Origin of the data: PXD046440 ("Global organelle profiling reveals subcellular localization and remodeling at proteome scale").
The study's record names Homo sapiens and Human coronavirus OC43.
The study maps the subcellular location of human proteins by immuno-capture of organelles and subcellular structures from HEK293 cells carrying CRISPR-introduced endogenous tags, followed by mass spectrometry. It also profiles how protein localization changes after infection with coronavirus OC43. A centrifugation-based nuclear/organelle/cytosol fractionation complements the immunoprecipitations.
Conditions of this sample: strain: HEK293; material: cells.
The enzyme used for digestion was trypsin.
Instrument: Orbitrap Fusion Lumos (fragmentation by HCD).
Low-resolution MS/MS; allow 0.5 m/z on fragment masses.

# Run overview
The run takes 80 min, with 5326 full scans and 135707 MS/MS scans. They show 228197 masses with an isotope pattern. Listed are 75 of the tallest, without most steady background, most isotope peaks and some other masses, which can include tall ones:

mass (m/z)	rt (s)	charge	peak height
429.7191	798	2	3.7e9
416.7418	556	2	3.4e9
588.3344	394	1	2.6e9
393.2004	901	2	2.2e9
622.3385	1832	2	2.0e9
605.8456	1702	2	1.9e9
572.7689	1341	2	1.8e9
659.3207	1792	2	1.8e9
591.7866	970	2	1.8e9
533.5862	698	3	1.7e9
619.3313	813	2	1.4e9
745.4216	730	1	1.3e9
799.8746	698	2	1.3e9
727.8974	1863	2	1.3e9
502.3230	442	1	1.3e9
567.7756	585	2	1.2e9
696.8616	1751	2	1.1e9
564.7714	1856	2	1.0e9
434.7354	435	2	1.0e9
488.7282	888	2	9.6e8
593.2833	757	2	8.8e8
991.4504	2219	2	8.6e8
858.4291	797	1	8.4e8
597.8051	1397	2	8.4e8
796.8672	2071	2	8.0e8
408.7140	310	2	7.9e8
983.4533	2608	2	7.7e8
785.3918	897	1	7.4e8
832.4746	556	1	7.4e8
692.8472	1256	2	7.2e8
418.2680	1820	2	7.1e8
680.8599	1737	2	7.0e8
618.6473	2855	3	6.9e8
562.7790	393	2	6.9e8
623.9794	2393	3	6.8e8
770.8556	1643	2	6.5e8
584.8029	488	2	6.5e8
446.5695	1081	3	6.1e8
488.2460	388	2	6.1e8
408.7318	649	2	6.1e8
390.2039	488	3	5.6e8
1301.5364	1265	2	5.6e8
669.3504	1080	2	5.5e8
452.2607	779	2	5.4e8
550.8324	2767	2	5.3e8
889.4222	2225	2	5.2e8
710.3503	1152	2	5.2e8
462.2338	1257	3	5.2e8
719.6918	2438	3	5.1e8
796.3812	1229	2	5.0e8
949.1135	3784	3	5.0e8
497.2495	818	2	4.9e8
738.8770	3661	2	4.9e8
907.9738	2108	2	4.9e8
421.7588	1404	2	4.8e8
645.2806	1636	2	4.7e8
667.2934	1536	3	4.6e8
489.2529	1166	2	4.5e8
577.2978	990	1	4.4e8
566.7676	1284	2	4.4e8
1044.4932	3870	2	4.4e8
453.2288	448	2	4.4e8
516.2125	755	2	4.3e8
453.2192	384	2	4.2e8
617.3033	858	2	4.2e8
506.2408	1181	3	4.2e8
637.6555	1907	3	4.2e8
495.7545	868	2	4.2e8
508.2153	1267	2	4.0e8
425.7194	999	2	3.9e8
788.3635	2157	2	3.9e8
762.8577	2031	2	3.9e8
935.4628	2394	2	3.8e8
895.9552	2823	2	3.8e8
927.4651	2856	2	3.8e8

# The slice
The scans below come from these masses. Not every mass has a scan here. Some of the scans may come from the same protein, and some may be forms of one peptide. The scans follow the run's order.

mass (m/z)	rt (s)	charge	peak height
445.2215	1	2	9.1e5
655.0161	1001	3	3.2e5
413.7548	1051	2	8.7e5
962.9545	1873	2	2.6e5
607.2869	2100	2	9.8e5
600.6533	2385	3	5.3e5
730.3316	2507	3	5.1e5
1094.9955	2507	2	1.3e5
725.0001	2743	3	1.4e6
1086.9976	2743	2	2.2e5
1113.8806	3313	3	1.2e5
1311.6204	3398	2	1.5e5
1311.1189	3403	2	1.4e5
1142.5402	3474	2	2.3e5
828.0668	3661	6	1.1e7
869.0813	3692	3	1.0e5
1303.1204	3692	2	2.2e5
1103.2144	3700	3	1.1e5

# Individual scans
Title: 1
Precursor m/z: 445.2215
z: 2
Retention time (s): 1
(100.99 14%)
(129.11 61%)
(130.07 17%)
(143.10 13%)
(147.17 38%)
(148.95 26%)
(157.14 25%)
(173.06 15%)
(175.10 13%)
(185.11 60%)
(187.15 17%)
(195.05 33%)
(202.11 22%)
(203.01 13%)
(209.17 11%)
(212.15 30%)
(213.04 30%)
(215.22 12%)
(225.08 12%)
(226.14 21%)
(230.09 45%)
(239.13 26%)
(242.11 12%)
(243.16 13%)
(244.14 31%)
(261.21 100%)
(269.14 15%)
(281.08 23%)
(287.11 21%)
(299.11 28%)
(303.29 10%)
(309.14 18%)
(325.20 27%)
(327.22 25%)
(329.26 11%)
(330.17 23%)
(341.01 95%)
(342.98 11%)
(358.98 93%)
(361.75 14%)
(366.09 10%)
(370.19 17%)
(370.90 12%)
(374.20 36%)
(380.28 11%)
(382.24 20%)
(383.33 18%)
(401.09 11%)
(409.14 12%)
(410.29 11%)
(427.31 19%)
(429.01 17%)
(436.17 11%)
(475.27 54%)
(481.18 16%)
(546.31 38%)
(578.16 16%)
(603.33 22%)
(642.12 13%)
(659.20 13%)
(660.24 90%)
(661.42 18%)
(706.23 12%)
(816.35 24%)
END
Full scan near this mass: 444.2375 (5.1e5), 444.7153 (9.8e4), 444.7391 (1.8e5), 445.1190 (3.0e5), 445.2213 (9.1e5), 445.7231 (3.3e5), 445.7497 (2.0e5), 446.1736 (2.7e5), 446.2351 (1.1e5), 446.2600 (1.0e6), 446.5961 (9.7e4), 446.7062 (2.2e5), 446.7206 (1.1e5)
Likeliest peptide: DNGGATINK 99%
Protein: Fibronectin type-III domain-containing protein 3A (FNDC3A, Q9Y2H6)
Identified fragments: y1-H2O+ = 129.11; y1+ = 147.17; a2+ = 202.11; b2+ = 230.09; y2-H2O+ = 243.16; y2-NH3+ = 244.14; y2+ = 261.21; b3-H2O+ = 269.14; b3+ = 287.11; y3+ = 374.20; precursor-H2O++ = 436.17; y4+ = 475.27; y5+ = 546.31; y6+ = 603.33; y7+ = 660.24; y7+ isotope = 661.42

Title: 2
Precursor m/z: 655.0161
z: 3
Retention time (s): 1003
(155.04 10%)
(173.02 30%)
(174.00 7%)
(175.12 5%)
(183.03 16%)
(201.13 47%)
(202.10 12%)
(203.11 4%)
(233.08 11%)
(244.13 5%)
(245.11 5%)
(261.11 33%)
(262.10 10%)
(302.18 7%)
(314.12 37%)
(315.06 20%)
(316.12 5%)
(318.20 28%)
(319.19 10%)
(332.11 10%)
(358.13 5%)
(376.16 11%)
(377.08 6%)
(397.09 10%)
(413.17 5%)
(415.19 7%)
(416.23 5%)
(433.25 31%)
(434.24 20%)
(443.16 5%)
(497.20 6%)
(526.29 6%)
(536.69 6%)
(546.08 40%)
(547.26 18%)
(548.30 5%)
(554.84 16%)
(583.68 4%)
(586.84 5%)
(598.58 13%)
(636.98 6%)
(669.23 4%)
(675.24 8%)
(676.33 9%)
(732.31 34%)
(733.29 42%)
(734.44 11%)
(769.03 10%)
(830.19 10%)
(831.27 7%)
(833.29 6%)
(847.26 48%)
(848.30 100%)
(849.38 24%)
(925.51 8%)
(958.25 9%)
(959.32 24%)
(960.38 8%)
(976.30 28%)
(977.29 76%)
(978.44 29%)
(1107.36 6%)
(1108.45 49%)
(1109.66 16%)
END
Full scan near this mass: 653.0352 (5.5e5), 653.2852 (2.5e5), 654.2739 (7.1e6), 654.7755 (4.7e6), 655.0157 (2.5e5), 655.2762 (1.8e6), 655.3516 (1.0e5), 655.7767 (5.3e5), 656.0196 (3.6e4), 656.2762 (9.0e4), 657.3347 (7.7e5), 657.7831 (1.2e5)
Likeliest peptide: IGQQVDREPGDVATPPRK 80%
Protein: Origin recognition complex subunit 6 (ORC6, Q9Y5N6), if the peptide is right
Identified fragments: y3++ = 201.13; y4+ = 497.20; b5+ = 526.29; y11++ = 583.68; y6+ = 669.23; y14++ = 769.03; y17++ = 925.51

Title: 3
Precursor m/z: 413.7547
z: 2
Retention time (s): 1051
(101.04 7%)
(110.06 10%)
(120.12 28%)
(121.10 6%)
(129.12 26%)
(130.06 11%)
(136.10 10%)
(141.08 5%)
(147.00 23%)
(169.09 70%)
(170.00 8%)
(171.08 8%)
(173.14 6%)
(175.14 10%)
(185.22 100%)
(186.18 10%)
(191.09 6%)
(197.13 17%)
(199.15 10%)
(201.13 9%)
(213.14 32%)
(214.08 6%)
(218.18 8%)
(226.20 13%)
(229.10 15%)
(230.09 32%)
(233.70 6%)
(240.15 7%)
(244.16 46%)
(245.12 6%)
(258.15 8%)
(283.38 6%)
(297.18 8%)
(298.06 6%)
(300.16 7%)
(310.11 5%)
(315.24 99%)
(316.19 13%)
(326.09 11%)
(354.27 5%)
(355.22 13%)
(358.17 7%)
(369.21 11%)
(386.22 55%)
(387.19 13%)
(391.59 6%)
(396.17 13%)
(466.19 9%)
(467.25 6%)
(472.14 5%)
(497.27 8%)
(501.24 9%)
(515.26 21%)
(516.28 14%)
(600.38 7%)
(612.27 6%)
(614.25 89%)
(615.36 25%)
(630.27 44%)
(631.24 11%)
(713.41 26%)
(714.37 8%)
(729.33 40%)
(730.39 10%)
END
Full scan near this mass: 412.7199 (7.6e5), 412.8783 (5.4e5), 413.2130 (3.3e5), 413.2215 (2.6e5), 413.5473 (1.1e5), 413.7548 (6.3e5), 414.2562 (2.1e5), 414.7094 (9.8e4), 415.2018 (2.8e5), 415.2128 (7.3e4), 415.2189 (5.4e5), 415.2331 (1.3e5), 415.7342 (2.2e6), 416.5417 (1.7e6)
Likeliest peptide: IVVEAPAK 99%
Protein: Origin recognition complex subunit 6 (ORC6, Q9Y5N6)
Identified fragments: y1-H2O+ = 129.12; y1+ = 147.00; a2+ = 185.22; y2-NH3+ = 201.13; b2+ = 213.14; y2+ = 218.18; y5++ = 258.15; y3-H2O+ = 297.18; y3+ = 315.24; y4-NH3+ = 369.21; y4+ = 386.22; y4+ isotope = 387.19; y5-H2O+ = 497.27; y5+ = 515.26; y6+ = 614.25; y6+ isotope = 615.36; y7+ = 713.41; y7+ isotope = 714.37

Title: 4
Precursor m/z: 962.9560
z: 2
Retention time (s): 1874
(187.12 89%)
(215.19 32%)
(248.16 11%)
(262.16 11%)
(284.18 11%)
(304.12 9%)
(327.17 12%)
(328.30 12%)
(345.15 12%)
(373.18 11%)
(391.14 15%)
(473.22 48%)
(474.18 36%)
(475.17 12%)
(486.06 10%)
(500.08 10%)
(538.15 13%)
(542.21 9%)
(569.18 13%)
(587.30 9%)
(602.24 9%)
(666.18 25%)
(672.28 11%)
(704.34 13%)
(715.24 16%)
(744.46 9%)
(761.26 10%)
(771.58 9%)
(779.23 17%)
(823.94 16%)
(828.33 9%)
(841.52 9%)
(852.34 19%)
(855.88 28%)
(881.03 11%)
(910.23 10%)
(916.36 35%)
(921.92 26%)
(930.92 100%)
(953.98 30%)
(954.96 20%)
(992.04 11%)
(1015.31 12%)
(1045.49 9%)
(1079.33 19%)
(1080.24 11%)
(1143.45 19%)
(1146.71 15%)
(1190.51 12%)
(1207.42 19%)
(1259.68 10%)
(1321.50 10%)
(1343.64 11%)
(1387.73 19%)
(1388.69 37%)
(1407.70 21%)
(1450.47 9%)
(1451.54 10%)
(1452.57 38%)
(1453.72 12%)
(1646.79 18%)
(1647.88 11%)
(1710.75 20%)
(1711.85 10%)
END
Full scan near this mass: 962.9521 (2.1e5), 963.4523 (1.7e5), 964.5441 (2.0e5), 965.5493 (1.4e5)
Likeliest peptide: TLSTDSIQYHLQM[+15.9949]EDK 90%
Protein: Fibronectin type-III domain-containing protein 3A (FNDC3A, Q9Y2H6)
Identified fragments: a2+ = 187.12; b2+ = 215.19; y2+ = 262.16; b3-H2O+ = 284.18; y3-H2O+ = 373.18; y3+ = 391.14; b5-H2O+ = 500.08; y4+ = 538.15; b6-H2O+ = 587.30; y5+ = 666.18; y11++ = 704.34; y6-H2O+ = 761.26; y6+ = 779.23; b8-H2O+ = 828.33; y14++ = 855.88; y7+ = 916.36; precursor-H2O++ = 953.98; y8+ = 1079.33; y8+ isotope = 1080.24; y9-NH3+ = 1190.51; y9+ = 1207.42; b11+ = 1259.68; b12+ = 1387.73; y11+ = 1407.70; b14-NH3+ = 1646.79; b14-NH3+ isotope = 1647.88; y14+ = 1710.75; y14+ isotope = 1711.85

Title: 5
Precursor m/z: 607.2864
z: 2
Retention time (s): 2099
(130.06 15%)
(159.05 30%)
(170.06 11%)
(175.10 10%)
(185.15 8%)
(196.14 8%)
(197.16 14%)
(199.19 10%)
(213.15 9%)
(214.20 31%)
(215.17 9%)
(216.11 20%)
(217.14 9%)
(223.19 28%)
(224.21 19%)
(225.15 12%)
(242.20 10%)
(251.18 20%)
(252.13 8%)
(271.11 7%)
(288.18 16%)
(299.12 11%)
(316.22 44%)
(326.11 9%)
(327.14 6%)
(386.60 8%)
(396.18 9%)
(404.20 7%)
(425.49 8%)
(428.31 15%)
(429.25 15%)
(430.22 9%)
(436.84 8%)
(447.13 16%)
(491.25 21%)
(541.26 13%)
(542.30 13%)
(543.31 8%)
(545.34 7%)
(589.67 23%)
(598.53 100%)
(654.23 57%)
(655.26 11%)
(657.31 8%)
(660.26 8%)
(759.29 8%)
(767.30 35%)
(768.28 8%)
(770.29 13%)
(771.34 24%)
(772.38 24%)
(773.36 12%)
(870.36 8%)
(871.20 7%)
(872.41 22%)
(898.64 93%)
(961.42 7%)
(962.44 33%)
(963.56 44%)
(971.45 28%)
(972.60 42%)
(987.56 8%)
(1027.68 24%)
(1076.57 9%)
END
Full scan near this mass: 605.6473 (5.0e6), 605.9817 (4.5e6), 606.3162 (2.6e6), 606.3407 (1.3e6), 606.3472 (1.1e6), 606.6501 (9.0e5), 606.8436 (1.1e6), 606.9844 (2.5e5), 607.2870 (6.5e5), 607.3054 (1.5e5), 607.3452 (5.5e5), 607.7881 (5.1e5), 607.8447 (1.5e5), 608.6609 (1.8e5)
Likeliest peptide: WEMIYSGATR 99%
Protein: Fibronectin type-III domain-containing protein 3A (FNDC3A, Q9Y2H6)
Identified fragments: y1+ = 175.10; a2+ = 288.18; b2+ = 316.22; y4+ = 404.20; b3+ = 447.13; y5+ = 491.25; b4-H2O+ = 542.30; precursor-H2O++ = 598.53; y6+ = 654.23; y6+ isotope = 655.26; y7+ = 767.30; y7+ isotope = 768.28; y8+ = 898.64; y9+ = 1027.68

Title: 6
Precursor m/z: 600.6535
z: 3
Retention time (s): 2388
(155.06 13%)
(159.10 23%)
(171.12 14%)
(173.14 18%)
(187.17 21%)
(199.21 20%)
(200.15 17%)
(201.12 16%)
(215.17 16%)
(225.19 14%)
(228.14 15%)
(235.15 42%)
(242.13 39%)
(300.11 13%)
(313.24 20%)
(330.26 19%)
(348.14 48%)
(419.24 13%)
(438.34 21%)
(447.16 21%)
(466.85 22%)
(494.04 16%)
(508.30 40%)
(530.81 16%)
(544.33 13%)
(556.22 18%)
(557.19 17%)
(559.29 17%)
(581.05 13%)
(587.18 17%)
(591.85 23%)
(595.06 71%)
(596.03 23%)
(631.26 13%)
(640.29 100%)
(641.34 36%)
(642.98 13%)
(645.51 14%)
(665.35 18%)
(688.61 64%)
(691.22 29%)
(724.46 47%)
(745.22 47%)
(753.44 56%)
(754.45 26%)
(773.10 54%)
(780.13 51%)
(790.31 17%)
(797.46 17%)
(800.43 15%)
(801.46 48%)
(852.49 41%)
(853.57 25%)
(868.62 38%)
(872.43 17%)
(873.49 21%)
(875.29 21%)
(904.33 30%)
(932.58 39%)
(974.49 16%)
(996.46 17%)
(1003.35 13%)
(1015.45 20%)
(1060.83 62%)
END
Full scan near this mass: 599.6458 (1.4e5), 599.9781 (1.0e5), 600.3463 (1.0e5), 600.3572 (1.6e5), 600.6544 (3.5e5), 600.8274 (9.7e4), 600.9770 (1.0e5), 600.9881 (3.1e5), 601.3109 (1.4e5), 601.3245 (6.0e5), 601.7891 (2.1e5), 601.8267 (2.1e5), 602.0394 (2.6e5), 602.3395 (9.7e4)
Likeliest peptide: IQALNSLGAGPFSHM[+15.9949]IK 99%
Protein: Fibronectin type-III domain-containing protein 3A (FNDC3A, Q9Y2H6)
Identified fragments: b2-NH3+ = 225.19; b2+ = 242.13; b3+ = 313.24; y7++ = 438.34; y8++ = 466.85; y10++ = 530.81; y4+ = 544.33; precursor-H2O+++ = 595.06; y12++ or y5+ = 631.26; y15++ = 780.13; b8+ = 797.46; b9+ = 868.62; y8+ = 932.58; y10+ = 1060.83

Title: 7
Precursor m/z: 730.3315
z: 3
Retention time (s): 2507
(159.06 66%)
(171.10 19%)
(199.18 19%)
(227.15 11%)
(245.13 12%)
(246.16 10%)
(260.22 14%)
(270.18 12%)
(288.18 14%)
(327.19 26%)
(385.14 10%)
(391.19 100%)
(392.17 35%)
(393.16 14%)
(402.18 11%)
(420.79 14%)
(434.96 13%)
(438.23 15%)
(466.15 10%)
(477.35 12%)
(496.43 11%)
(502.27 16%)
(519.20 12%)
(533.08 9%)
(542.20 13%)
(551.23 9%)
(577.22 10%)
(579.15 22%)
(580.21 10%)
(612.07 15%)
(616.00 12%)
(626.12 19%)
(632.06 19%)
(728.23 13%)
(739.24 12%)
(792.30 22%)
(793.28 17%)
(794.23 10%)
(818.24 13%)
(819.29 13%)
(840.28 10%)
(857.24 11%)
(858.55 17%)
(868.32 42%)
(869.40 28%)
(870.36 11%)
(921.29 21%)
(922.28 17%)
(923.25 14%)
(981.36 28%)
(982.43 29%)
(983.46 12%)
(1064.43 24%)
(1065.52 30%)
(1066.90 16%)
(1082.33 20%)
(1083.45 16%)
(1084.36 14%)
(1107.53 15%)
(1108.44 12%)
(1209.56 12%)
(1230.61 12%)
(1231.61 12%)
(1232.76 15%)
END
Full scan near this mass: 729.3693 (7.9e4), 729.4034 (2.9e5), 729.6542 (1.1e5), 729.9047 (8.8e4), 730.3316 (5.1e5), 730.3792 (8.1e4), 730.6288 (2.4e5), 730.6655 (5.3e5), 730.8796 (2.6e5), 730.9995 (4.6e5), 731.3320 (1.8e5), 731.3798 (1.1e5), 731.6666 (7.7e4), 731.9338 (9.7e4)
Likeliest peptide: VNDHIC[+57.0215]EITWEC[+57.0215]LQPM[+15.9949]K 99%
Protein: Fibronectin type-III domain-containing protein 3A (FNDC3A, Q9Y2H6)
Identified fragments: immonium W = 159.06; y4++ = 260.22; y3+ = 391.19; y3+ isotope = 392.17; b4+ = 466.15; y4+ = 519.20; b9++ = 542.20; b5+ = 579.15; b5+ isotope = 580.21; b6+ = 739.24; y6+ = 792.30; b7+ = 868.32; b7+ isotope = 869.40; y7+ = 921.29; b8+ = 981.36; b9-H2O+ = 1064.43; b9+ = 1082.33; b9+ isotope = 1083.45; y8+ = 1107.53; y8+ isotope = 1108.44

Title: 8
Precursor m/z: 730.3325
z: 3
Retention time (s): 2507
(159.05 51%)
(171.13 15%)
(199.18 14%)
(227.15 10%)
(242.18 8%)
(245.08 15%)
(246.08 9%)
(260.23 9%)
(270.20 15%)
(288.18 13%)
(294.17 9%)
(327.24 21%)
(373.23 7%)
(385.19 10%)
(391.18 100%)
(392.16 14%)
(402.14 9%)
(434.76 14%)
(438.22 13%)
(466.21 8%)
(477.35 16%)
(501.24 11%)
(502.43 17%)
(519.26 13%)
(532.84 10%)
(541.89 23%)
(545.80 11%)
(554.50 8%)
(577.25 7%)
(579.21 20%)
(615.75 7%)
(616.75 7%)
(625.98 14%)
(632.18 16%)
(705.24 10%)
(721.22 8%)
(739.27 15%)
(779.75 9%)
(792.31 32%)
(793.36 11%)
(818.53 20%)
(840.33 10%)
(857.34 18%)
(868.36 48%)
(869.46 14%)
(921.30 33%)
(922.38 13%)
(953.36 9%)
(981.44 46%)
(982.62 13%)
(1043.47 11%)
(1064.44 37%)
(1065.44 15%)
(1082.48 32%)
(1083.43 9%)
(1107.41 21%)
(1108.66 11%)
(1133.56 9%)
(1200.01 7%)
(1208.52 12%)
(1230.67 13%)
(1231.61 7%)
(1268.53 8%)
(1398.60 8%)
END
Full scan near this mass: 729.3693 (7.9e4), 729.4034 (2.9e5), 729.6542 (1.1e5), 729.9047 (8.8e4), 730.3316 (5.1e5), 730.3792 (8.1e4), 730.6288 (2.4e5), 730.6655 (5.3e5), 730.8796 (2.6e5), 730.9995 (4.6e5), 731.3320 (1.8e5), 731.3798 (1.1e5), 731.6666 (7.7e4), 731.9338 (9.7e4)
The same precursor as scan 7 and at about the same time. Recurring here: that scan's b9+, b9++, y3+, y4+, y4++, y6+, y7+ and y8+.
Likeliest peptide: VNDHIC[+57.0215]EITWEC[+57.0215]LQPM[+15.9949]K 99%
Protein: Fibronectin type-III domain-containing protein 3A (FNDC3A, Q9Y2H6)
Identified fragments: immonium W = 159.05; y4++ = 260.23; y2+ = 294.17; y3-H2O+ = 373.23; y3+ = 391.18; y3+ isotope = 392.16; b7++ = 434.76; b4+ = 466.21; y4-H2O+ = 501.24; y4+ = 519.26; b9-H2O++ = 532.84; b9++ = 541.89; y8++ = 554.50; b5+ = 579.21; y5+ = 632.18; b6-H2O+ = 721.22; b6+ = 739.27; b12++ = 779.75; y6+ = 792.31; y6+ isotope = 793.36; a7+ = 840.33; b7+ = 868.36; b7+ isotope = 869.46; y7+ = 921.30; y7+ isotope = 922.38; b8+ = 981.44; b8+ isotope = 982.62; b9-H2O+ = 1064.44; b9-H2O+ isotope = 1065.44; b9+ = 1082.48; b9+ isotope = 1083.43; y8+ = 1107.41; y9+ = 1208.52; b10+ = 1268.53

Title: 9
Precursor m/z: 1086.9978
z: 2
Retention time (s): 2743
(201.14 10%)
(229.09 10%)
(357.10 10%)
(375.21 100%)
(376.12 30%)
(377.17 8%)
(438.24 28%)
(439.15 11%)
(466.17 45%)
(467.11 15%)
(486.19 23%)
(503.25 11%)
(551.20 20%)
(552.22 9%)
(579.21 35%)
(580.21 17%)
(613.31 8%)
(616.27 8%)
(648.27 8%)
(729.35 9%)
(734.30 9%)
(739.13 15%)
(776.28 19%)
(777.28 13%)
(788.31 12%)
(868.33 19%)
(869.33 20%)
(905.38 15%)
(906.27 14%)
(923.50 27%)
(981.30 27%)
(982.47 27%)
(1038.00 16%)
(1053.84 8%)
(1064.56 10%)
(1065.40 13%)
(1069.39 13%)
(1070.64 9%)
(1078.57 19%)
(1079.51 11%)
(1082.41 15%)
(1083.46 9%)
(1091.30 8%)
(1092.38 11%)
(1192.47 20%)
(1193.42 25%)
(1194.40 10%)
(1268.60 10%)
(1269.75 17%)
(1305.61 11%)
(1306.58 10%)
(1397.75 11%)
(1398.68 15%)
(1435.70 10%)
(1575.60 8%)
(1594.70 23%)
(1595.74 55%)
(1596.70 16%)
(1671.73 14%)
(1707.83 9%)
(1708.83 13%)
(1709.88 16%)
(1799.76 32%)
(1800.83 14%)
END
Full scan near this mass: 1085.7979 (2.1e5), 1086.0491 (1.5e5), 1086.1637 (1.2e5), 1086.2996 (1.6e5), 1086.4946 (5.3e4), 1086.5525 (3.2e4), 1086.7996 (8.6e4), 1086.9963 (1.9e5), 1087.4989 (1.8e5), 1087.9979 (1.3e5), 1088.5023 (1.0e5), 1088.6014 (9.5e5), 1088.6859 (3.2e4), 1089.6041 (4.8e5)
Against scan 7, this peptide measures about 15.99 Da lighter. Shared peaks include that scan's b4+, b5+, b6+, b7+, b8+ and b9+. Shifted by that mass: that scan's y3+ to 375.21, y4+ to 503.25, y6+ to 776.28, y7+ to 905.38, y8+ to 1091.30.
Likeliest peptide: VNDHIC[+57.0215]EITWEC[+57.0215]LQPMK 99%
Protein: Fibronectin type-III domain-containing protein 3A (FNDC3A, Q9Y2H6)
Identified fragments: y3-H2O+ = 357.10; y3+ = 375.21; y3+ isotope = 376.12; a4+ = 438.24; b4+ = 466.17; b4+ isotope = 467.11; y4-NH3+ = 486.19; y4+ = 503.25; a5+ = 551.20; b5+ = 579.21; b5+ isotope = 580.21; y5+ = 616.27; b6+ = 739.13; y6+ = 776.28; y6+ isotope = 777.28; b7+ = 868.33; y7+ = 905.38; b8+ = 981.30; b9-NH3+ = 1065.40; b9+ = 1082.41; b9+ isotope = 1083.46; y8+ = 1091.30; y9+ = 1192.47; b10+ = 1268.60; y10+ = 1305.61; y10+ isotope = 1306.58; y12+ = 1594.70; y13+ = 1707.83

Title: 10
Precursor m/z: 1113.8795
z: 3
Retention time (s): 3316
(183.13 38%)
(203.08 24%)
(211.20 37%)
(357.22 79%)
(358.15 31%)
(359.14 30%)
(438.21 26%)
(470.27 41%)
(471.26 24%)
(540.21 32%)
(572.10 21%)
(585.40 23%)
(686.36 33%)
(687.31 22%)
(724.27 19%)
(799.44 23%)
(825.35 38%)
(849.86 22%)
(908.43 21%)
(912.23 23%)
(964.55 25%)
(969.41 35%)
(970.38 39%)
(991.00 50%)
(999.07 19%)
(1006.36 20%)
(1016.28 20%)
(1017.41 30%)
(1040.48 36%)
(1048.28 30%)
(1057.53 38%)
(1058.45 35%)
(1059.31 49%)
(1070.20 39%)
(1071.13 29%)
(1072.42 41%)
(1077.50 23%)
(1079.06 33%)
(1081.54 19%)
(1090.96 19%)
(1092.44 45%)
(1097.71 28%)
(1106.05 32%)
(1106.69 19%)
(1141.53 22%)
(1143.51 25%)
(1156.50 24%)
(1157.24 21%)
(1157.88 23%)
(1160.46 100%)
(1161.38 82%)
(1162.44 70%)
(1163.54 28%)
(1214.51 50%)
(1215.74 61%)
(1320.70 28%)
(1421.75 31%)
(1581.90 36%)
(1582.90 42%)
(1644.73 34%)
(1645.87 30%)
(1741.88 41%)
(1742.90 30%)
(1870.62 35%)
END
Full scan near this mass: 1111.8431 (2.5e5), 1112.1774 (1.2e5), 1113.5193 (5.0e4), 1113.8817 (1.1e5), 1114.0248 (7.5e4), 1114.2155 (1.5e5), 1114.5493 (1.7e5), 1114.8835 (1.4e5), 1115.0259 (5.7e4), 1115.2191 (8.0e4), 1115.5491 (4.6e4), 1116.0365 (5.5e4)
Likeliest peptide: AIYHSLGM[+15.9949]TGIPIINVNNNC[+57.0215]ATGSTALFM[+15.9949]AR 90%
Protein: Sterol carrier protein 2 (SCP2, P22307)
Identified fragments: y4+ = 540.21; b5+ = 572.10; y6+ = 724.27; b15++ = 799.44; y7+ = 825.35; y8+ = 912.23; y9+ = 969.41; y10+ = 1070.20; y10+ isotope = 1071.13; y20-H2O++ = 1081.54; y20++ or b20-H2O++ = 1090.96; y11+ = 1141.53; b11+ = 1160.46; b11+ isotope = 1161.38; b23++ = 1214.51

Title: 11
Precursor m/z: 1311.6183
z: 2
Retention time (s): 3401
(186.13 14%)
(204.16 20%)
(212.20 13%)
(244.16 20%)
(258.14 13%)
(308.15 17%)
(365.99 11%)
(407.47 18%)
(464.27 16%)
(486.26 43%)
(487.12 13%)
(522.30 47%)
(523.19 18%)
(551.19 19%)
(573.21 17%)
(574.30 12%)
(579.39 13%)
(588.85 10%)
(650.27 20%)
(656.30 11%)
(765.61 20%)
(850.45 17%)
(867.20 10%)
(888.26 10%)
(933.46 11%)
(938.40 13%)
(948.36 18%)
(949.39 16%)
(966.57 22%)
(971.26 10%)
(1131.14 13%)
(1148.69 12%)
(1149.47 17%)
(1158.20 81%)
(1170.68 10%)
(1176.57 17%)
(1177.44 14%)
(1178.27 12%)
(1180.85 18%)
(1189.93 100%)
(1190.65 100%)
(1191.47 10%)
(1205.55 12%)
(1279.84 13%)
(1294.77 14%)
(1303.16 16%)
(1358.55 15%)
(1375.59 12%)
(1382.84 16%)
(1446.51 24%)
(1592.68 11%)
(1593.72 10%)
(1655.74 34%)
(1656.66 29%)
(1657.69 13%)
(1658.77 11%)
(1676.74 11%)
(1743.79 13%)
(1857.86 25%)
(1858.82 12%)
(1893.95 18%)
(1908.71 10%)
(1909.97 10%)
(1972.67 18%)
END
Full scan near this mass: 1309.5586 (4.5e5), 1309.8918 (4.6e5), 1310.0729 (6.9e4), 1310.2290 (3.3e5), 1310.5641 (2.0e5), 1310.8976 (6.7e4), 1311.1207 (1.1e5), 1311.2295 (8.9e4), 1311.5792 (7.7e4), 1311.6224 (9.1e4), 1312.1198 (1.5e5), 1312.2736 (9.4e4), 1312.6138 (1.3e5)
Likeliest peptide: WGPPLVDGGSPISC[+57.0215]YSVEM[+15.9949]SPIEK at M+1 90%
Protein: Fibronectin type-III domain-containing protein 3A (FNDC3A, Q9Y2H6)
Identified fragments: b2+ = 244.16; y2-H2O+ = 258.14; y4+ = 486.26; y4+ isotope = 487.12; b5+ = 551.19; y5+ = 573.21; b6+ = 650.27; a10+ = 938.40; y8+ or b10-H2O+ = 948.36; b10+ = 966.57; b12+ = 1176.57; b12+ isotope = 1177.44; y22++ = 1189.93; y11+ = 1358.55; y14+ = 1655.74; y14+ isotope = 1656.66

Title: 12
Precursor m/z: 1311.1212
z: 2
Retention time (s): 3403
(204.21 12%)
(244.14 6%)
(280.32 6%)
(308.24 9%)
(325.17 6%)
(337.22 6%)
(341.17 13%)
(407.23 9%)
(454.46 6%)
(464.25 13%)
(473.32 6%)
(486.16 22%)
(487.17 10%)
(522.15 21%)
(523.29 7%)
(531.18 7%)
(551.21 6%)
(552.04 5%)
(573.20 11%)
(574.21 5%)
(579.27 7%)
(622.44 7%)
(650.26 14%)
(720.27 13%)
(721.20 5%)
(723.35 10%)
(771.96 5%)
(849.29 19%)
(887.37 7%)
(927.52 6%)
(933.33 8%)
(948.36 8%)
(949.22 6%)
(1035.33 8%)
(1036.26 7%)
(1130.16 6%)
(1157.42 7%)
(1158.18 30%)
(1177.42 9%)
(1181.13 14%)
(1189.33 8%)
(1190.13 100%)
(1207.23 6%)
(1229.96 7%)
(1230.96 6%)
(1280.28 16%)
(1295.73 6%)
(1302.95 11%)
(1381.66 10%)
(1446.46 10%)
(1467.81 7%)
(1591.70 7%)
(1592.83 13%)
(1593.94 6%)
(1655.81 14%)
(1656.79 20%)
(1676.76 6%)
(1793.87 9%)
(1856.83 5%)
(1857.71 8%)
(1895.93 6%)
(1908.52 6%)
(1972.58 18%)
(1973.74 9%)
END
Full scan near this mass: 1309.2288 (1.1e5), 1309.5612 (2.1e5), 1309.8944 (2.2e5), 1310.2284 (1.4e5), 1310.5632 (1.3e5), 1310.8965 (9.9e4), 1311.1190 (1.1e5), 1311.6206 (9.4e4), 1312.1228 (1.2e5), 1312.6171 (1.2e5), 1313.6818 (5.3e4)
Likeliest peptide: WGPPLVDGGSPISC[+57.0215]YSVEM[+15.9949]SPIEK 99%
Protein: Fibronectin type-III domain-containing protein 3A (FNDC3A, Q9Y2H6)
Identified fragments: b2+ = 244.14; b3+ = 341.17; y4+ = 486.16; b5+ = 551.21; y5+ = 573.20; y5+ isotope = 574.21; b6+ = 650.26; y6+ = 720.27; y6+ isotope = 721.20; y12++ = 723.35; y7+ = 849.29; y8+ or b10-H2O+ = 948.36; y9+ = 1035.33; y22++ = 1189.33; precursor-NH3++ = 1302.95; y14+ or b16-H2O+ = 1655.81; y17+ = 1856.83; y17+ isotope = 1857.71

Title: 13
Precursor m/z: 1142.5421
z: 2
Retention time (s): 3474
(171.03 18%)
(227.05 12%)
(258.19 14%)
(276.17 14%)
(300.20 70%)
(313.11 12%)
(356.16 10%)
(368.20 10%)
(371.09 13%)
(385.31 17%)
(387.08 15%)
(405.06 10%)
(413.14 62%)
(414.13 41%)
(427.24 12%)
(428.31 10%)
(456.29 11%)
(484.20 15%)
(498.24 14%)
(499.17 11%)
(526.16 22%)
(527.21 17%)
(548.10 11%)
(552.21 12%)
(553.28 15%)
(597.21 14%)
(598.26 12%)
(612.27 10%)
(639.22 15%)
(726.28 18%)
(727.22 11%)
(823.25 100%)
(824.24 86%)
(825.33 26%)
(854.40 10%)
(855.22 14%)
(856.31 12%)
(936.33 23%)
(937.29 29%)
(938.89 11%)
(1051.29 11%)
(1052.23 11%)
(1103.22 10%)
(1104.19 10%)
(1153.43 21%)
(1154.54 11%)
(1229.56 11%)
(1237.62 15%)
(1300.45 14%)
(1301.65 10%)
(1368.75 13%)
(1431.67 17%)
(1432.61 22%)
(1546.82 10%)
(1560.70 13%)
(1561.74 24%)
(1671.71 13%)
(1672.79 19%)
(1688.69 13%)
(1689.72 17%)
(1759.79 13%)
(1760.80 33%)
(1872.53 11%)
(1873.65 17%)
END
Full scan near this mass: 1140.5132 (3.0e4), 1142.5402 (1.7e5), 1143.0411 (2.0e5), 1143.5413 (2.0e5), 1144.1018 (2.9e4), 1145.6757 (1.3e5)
Likeliest peptide: AVEILAQEM[+15.9949]MTDLPSSFEEK 50%; AVEILAQEMM[+15.9949]TDLPSSFEEK 45%
Protein: Sterol carrier protein 2 (SCP2, P22307)
Identified fragments under the best match: b2+ = 171.03; y2+ = 276.17; b3+ = 300.20; y3-H2O+ = 387.08; y3+ = 405.06; b4+ = 413.14; a5+ = 498.24; b5+ = 526.16; y4+ = 552.21; b6+ = 597.21; y5+ = 639.22; y6+ = 726.28; y7+ = 823.25; b8+ = 854.40; y8+ or y16++ = 936.33; y9+ = 1051.29

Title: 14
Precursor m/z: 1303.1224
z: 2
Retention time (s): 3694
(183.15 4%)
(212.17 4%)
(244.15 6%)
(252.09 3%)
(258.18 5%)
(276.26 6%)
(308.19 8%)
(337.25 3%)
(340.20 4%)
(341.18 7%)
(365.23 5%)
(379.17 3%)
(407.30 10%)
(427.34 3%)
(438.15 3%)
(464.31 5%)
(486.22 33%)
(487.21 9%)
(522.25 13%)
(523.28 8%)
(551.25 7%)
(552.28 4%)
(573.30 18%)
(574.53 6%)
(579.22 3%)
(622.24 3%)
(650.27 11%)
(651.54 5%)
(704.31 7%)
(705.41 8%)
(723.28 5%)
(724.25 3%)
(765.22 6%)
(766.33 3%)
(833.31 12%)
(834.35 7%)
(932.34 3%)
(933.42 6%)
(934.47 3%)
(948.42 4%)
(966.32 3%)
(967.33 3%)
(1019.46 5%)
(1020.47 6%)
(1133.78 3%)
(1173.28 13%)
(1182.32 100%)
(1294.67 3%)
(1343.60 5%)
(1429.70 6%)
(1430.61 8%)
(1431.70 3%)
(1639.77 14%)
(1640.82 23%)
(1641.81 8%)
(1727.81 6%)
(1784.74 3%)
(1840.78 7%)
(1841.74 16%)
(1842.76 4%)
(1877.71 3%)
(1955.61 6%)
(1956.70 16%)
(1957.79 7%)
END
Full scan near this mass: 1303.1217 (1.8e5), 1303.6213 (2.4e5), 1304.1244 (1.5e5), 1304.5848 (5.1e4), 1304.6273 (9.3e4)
Relative to scan 12, this peptide measures about 16.00 Da lighter. Recurring here: that scan's b2+, b3+, b5+, b6+, y4+ and y5+. Shifted by that mass: that scan's y6+ to 704.31, y7+ to 833.31, y9+ to 1019.46, y17+ to 1840.78.
Likeliest peptide: WGPPLVDGGSPISC[+57.0215]YSVEMSPIEK 99%
Protein: Fibronectin type-III domain-containing protein 3A (FNDC3A, Q9Y2H6)
Identified fragments: b2+ = 244.15; y2-H2O+ = 258.18; b3+ = 341.18; b4+ = 438.15; y4+ = 486.22; y4+ isotope = 487.21; b5+ = 551.25; y5+ = 573.30; a6+ = 622.24; b6+ = 650.27; y6+ = 704.31; b7+ = 765.22; b7+ isotope = 766.33; y7+ = 833.31; y7+ isotope = 834.35; y8+ = 932.34; b10-H2O+ = 948.42; b10+ = 966.32; y9+ = 1019.46; y10+ = 1182.32; y12+ = 1429.70; y14+ = 1639.77; y17+ = 1840.78

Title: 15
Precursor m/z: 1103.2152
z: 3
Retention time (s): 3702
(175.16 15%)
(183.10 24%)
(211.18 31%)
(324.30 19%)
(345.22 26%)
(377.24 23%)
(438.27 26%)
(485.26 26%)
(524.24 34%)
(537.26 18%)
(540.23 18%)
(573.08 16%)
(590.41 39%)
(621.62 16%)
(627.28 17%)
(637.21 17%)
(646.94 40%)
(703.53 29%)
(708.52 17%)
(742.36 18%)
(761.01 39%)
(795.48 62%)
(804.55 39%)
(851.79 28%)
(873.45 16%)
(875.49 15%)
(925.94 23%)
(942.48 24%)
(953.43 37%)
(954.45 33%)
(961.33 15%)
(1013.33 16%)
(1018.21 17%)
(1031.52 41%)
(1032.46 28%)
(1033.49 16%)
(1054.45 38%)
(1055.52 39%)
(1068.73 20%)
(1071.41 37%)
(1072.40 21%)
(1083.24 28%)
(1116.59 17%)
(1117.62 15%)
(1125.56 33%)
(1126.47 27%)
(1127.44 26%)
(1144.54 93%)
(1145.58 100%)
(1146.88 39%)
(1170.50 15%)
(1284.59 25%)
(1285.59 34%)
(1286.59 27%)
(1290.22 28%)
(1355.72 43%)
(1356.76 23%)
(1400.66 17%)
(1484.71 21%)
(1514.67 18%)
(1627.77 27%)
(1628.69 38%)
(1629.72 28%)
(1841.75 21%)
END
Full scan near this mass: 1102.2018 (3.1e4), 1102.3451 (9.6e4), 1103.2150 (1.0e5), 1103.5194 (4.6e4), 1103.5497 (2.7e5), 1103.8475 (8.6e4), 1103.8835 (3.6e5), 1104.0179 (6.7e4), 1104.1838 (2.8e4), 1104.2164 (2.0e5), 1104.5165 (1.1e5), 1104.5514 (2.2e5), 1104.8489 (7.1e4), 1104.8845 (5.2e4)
Likeliest peptide: AIYHSLGMTGIPIINVNNNC[+57.0215]ATGSTALFMAR 98%
Protein: Sterol carrier protein 2 (SCP2, P22307)
Identified fragments: y1+ = 175.16; y3+ = 377.24; b4+ = 485.26; y4+ = 524.24; b11++ = 573.08; b12++ = 621.62; y5+ = 637.21; y6+ = 708.52; b7+ = 742.36; b8+ = 873.45; y9+ = 953.43; b10+ = 1031.52; b10+ isotope = 1032.46; y10+ = 1054.45; a11+ = 1116.59; y11+ = 1125.56; y11+ isotope = 1126.47; b11+ = 1144.54; y12+ = 1285.59; y12+ isotope = 1286.59; y15+ = 1627.77

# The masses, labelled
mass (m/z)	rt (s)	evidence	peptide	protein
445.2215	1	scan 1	DNGGATINK	FNDC3A
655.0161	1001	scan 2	IGQQVDREPGDVATPPRK (uncertain)	ORC6, if the peptide is right
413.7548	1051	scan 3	IVVEAPAK	ORC6
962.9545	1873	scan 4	TLSTDSIQYHLQM[+15.9949]EDK	FNDC3A
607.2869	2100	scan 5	WEMIYSGATR	FNDC3A
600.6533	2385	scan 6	IQALNSLGAGPFSHM[+15.9949]IK	FNDC3A
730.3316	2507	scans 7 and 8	VNDHIC[+57.0215]EITWEC[+57.0215]LQPM[+15.9949]K	FNDC3A
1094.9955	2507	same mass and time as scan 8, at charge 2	VNDHIC[+57.0215]EITWEC[+57.0215]LQPM[+15.9949]K	FNDC3A
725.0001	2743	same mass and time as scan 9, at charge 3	VNDHIC[+57.0215]EITWEC[+57.0215]LQPMK	FNDC3A
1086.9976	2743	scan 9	VNDHIC[+57.0215]EITWEC[+57.0215]LQPMK	FNDC3A
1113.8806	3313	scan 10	AIYHSLGM[+15.9949]TGIPIINVNNNC[+57.0215]ATGSTALFM[+15.9949]AR	SCP2
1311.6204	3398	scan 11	WGPPLVDGGSPISC[+57.0215]YSVEM[+15.9949]SPIEK at M+1	FNDC3A
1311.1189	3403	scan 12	WGPPLVDGGSPISC[+57.0215]YSVEM[+15.9949]SPIEK	FNDC3A
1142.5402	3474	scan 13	AVEILAQEM[+15.9949]MTDLPSSFEEK (site uncertain)	SCP2
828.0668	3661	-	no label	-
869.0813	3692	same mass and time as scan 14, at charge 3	WGPPLVDGGSPISC[+57.0215]YSVEMSPIEK	FNDC3A
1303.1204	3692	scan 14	WGPPLVDGGSPISC[+57.0215]YSVEMSPIEK	FNDC3A
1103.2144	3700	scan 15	AIYHSLGMTGIPIINVNNNC[+57.0215]ATGSTALFMAR	SCP2

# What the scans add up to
- Scans 1, 4, 5, 6, 7, 8, 9, 11, 12 and 14: 6 peptides of Fibronectin type-III domain-containing protein 3A (FNDC3A, Q9Y2H6). These scans cover residues 590-598, 612-621, 683-706, 928-944, 978-993 and 1058-1074 of its 1198 residues.
- Scans 10, 13 and 15: 2 peptides of Sterol carrier protein 2 (SCP2, P22307). These scans cover residues 75-105 and 251-270 of its 547 residues.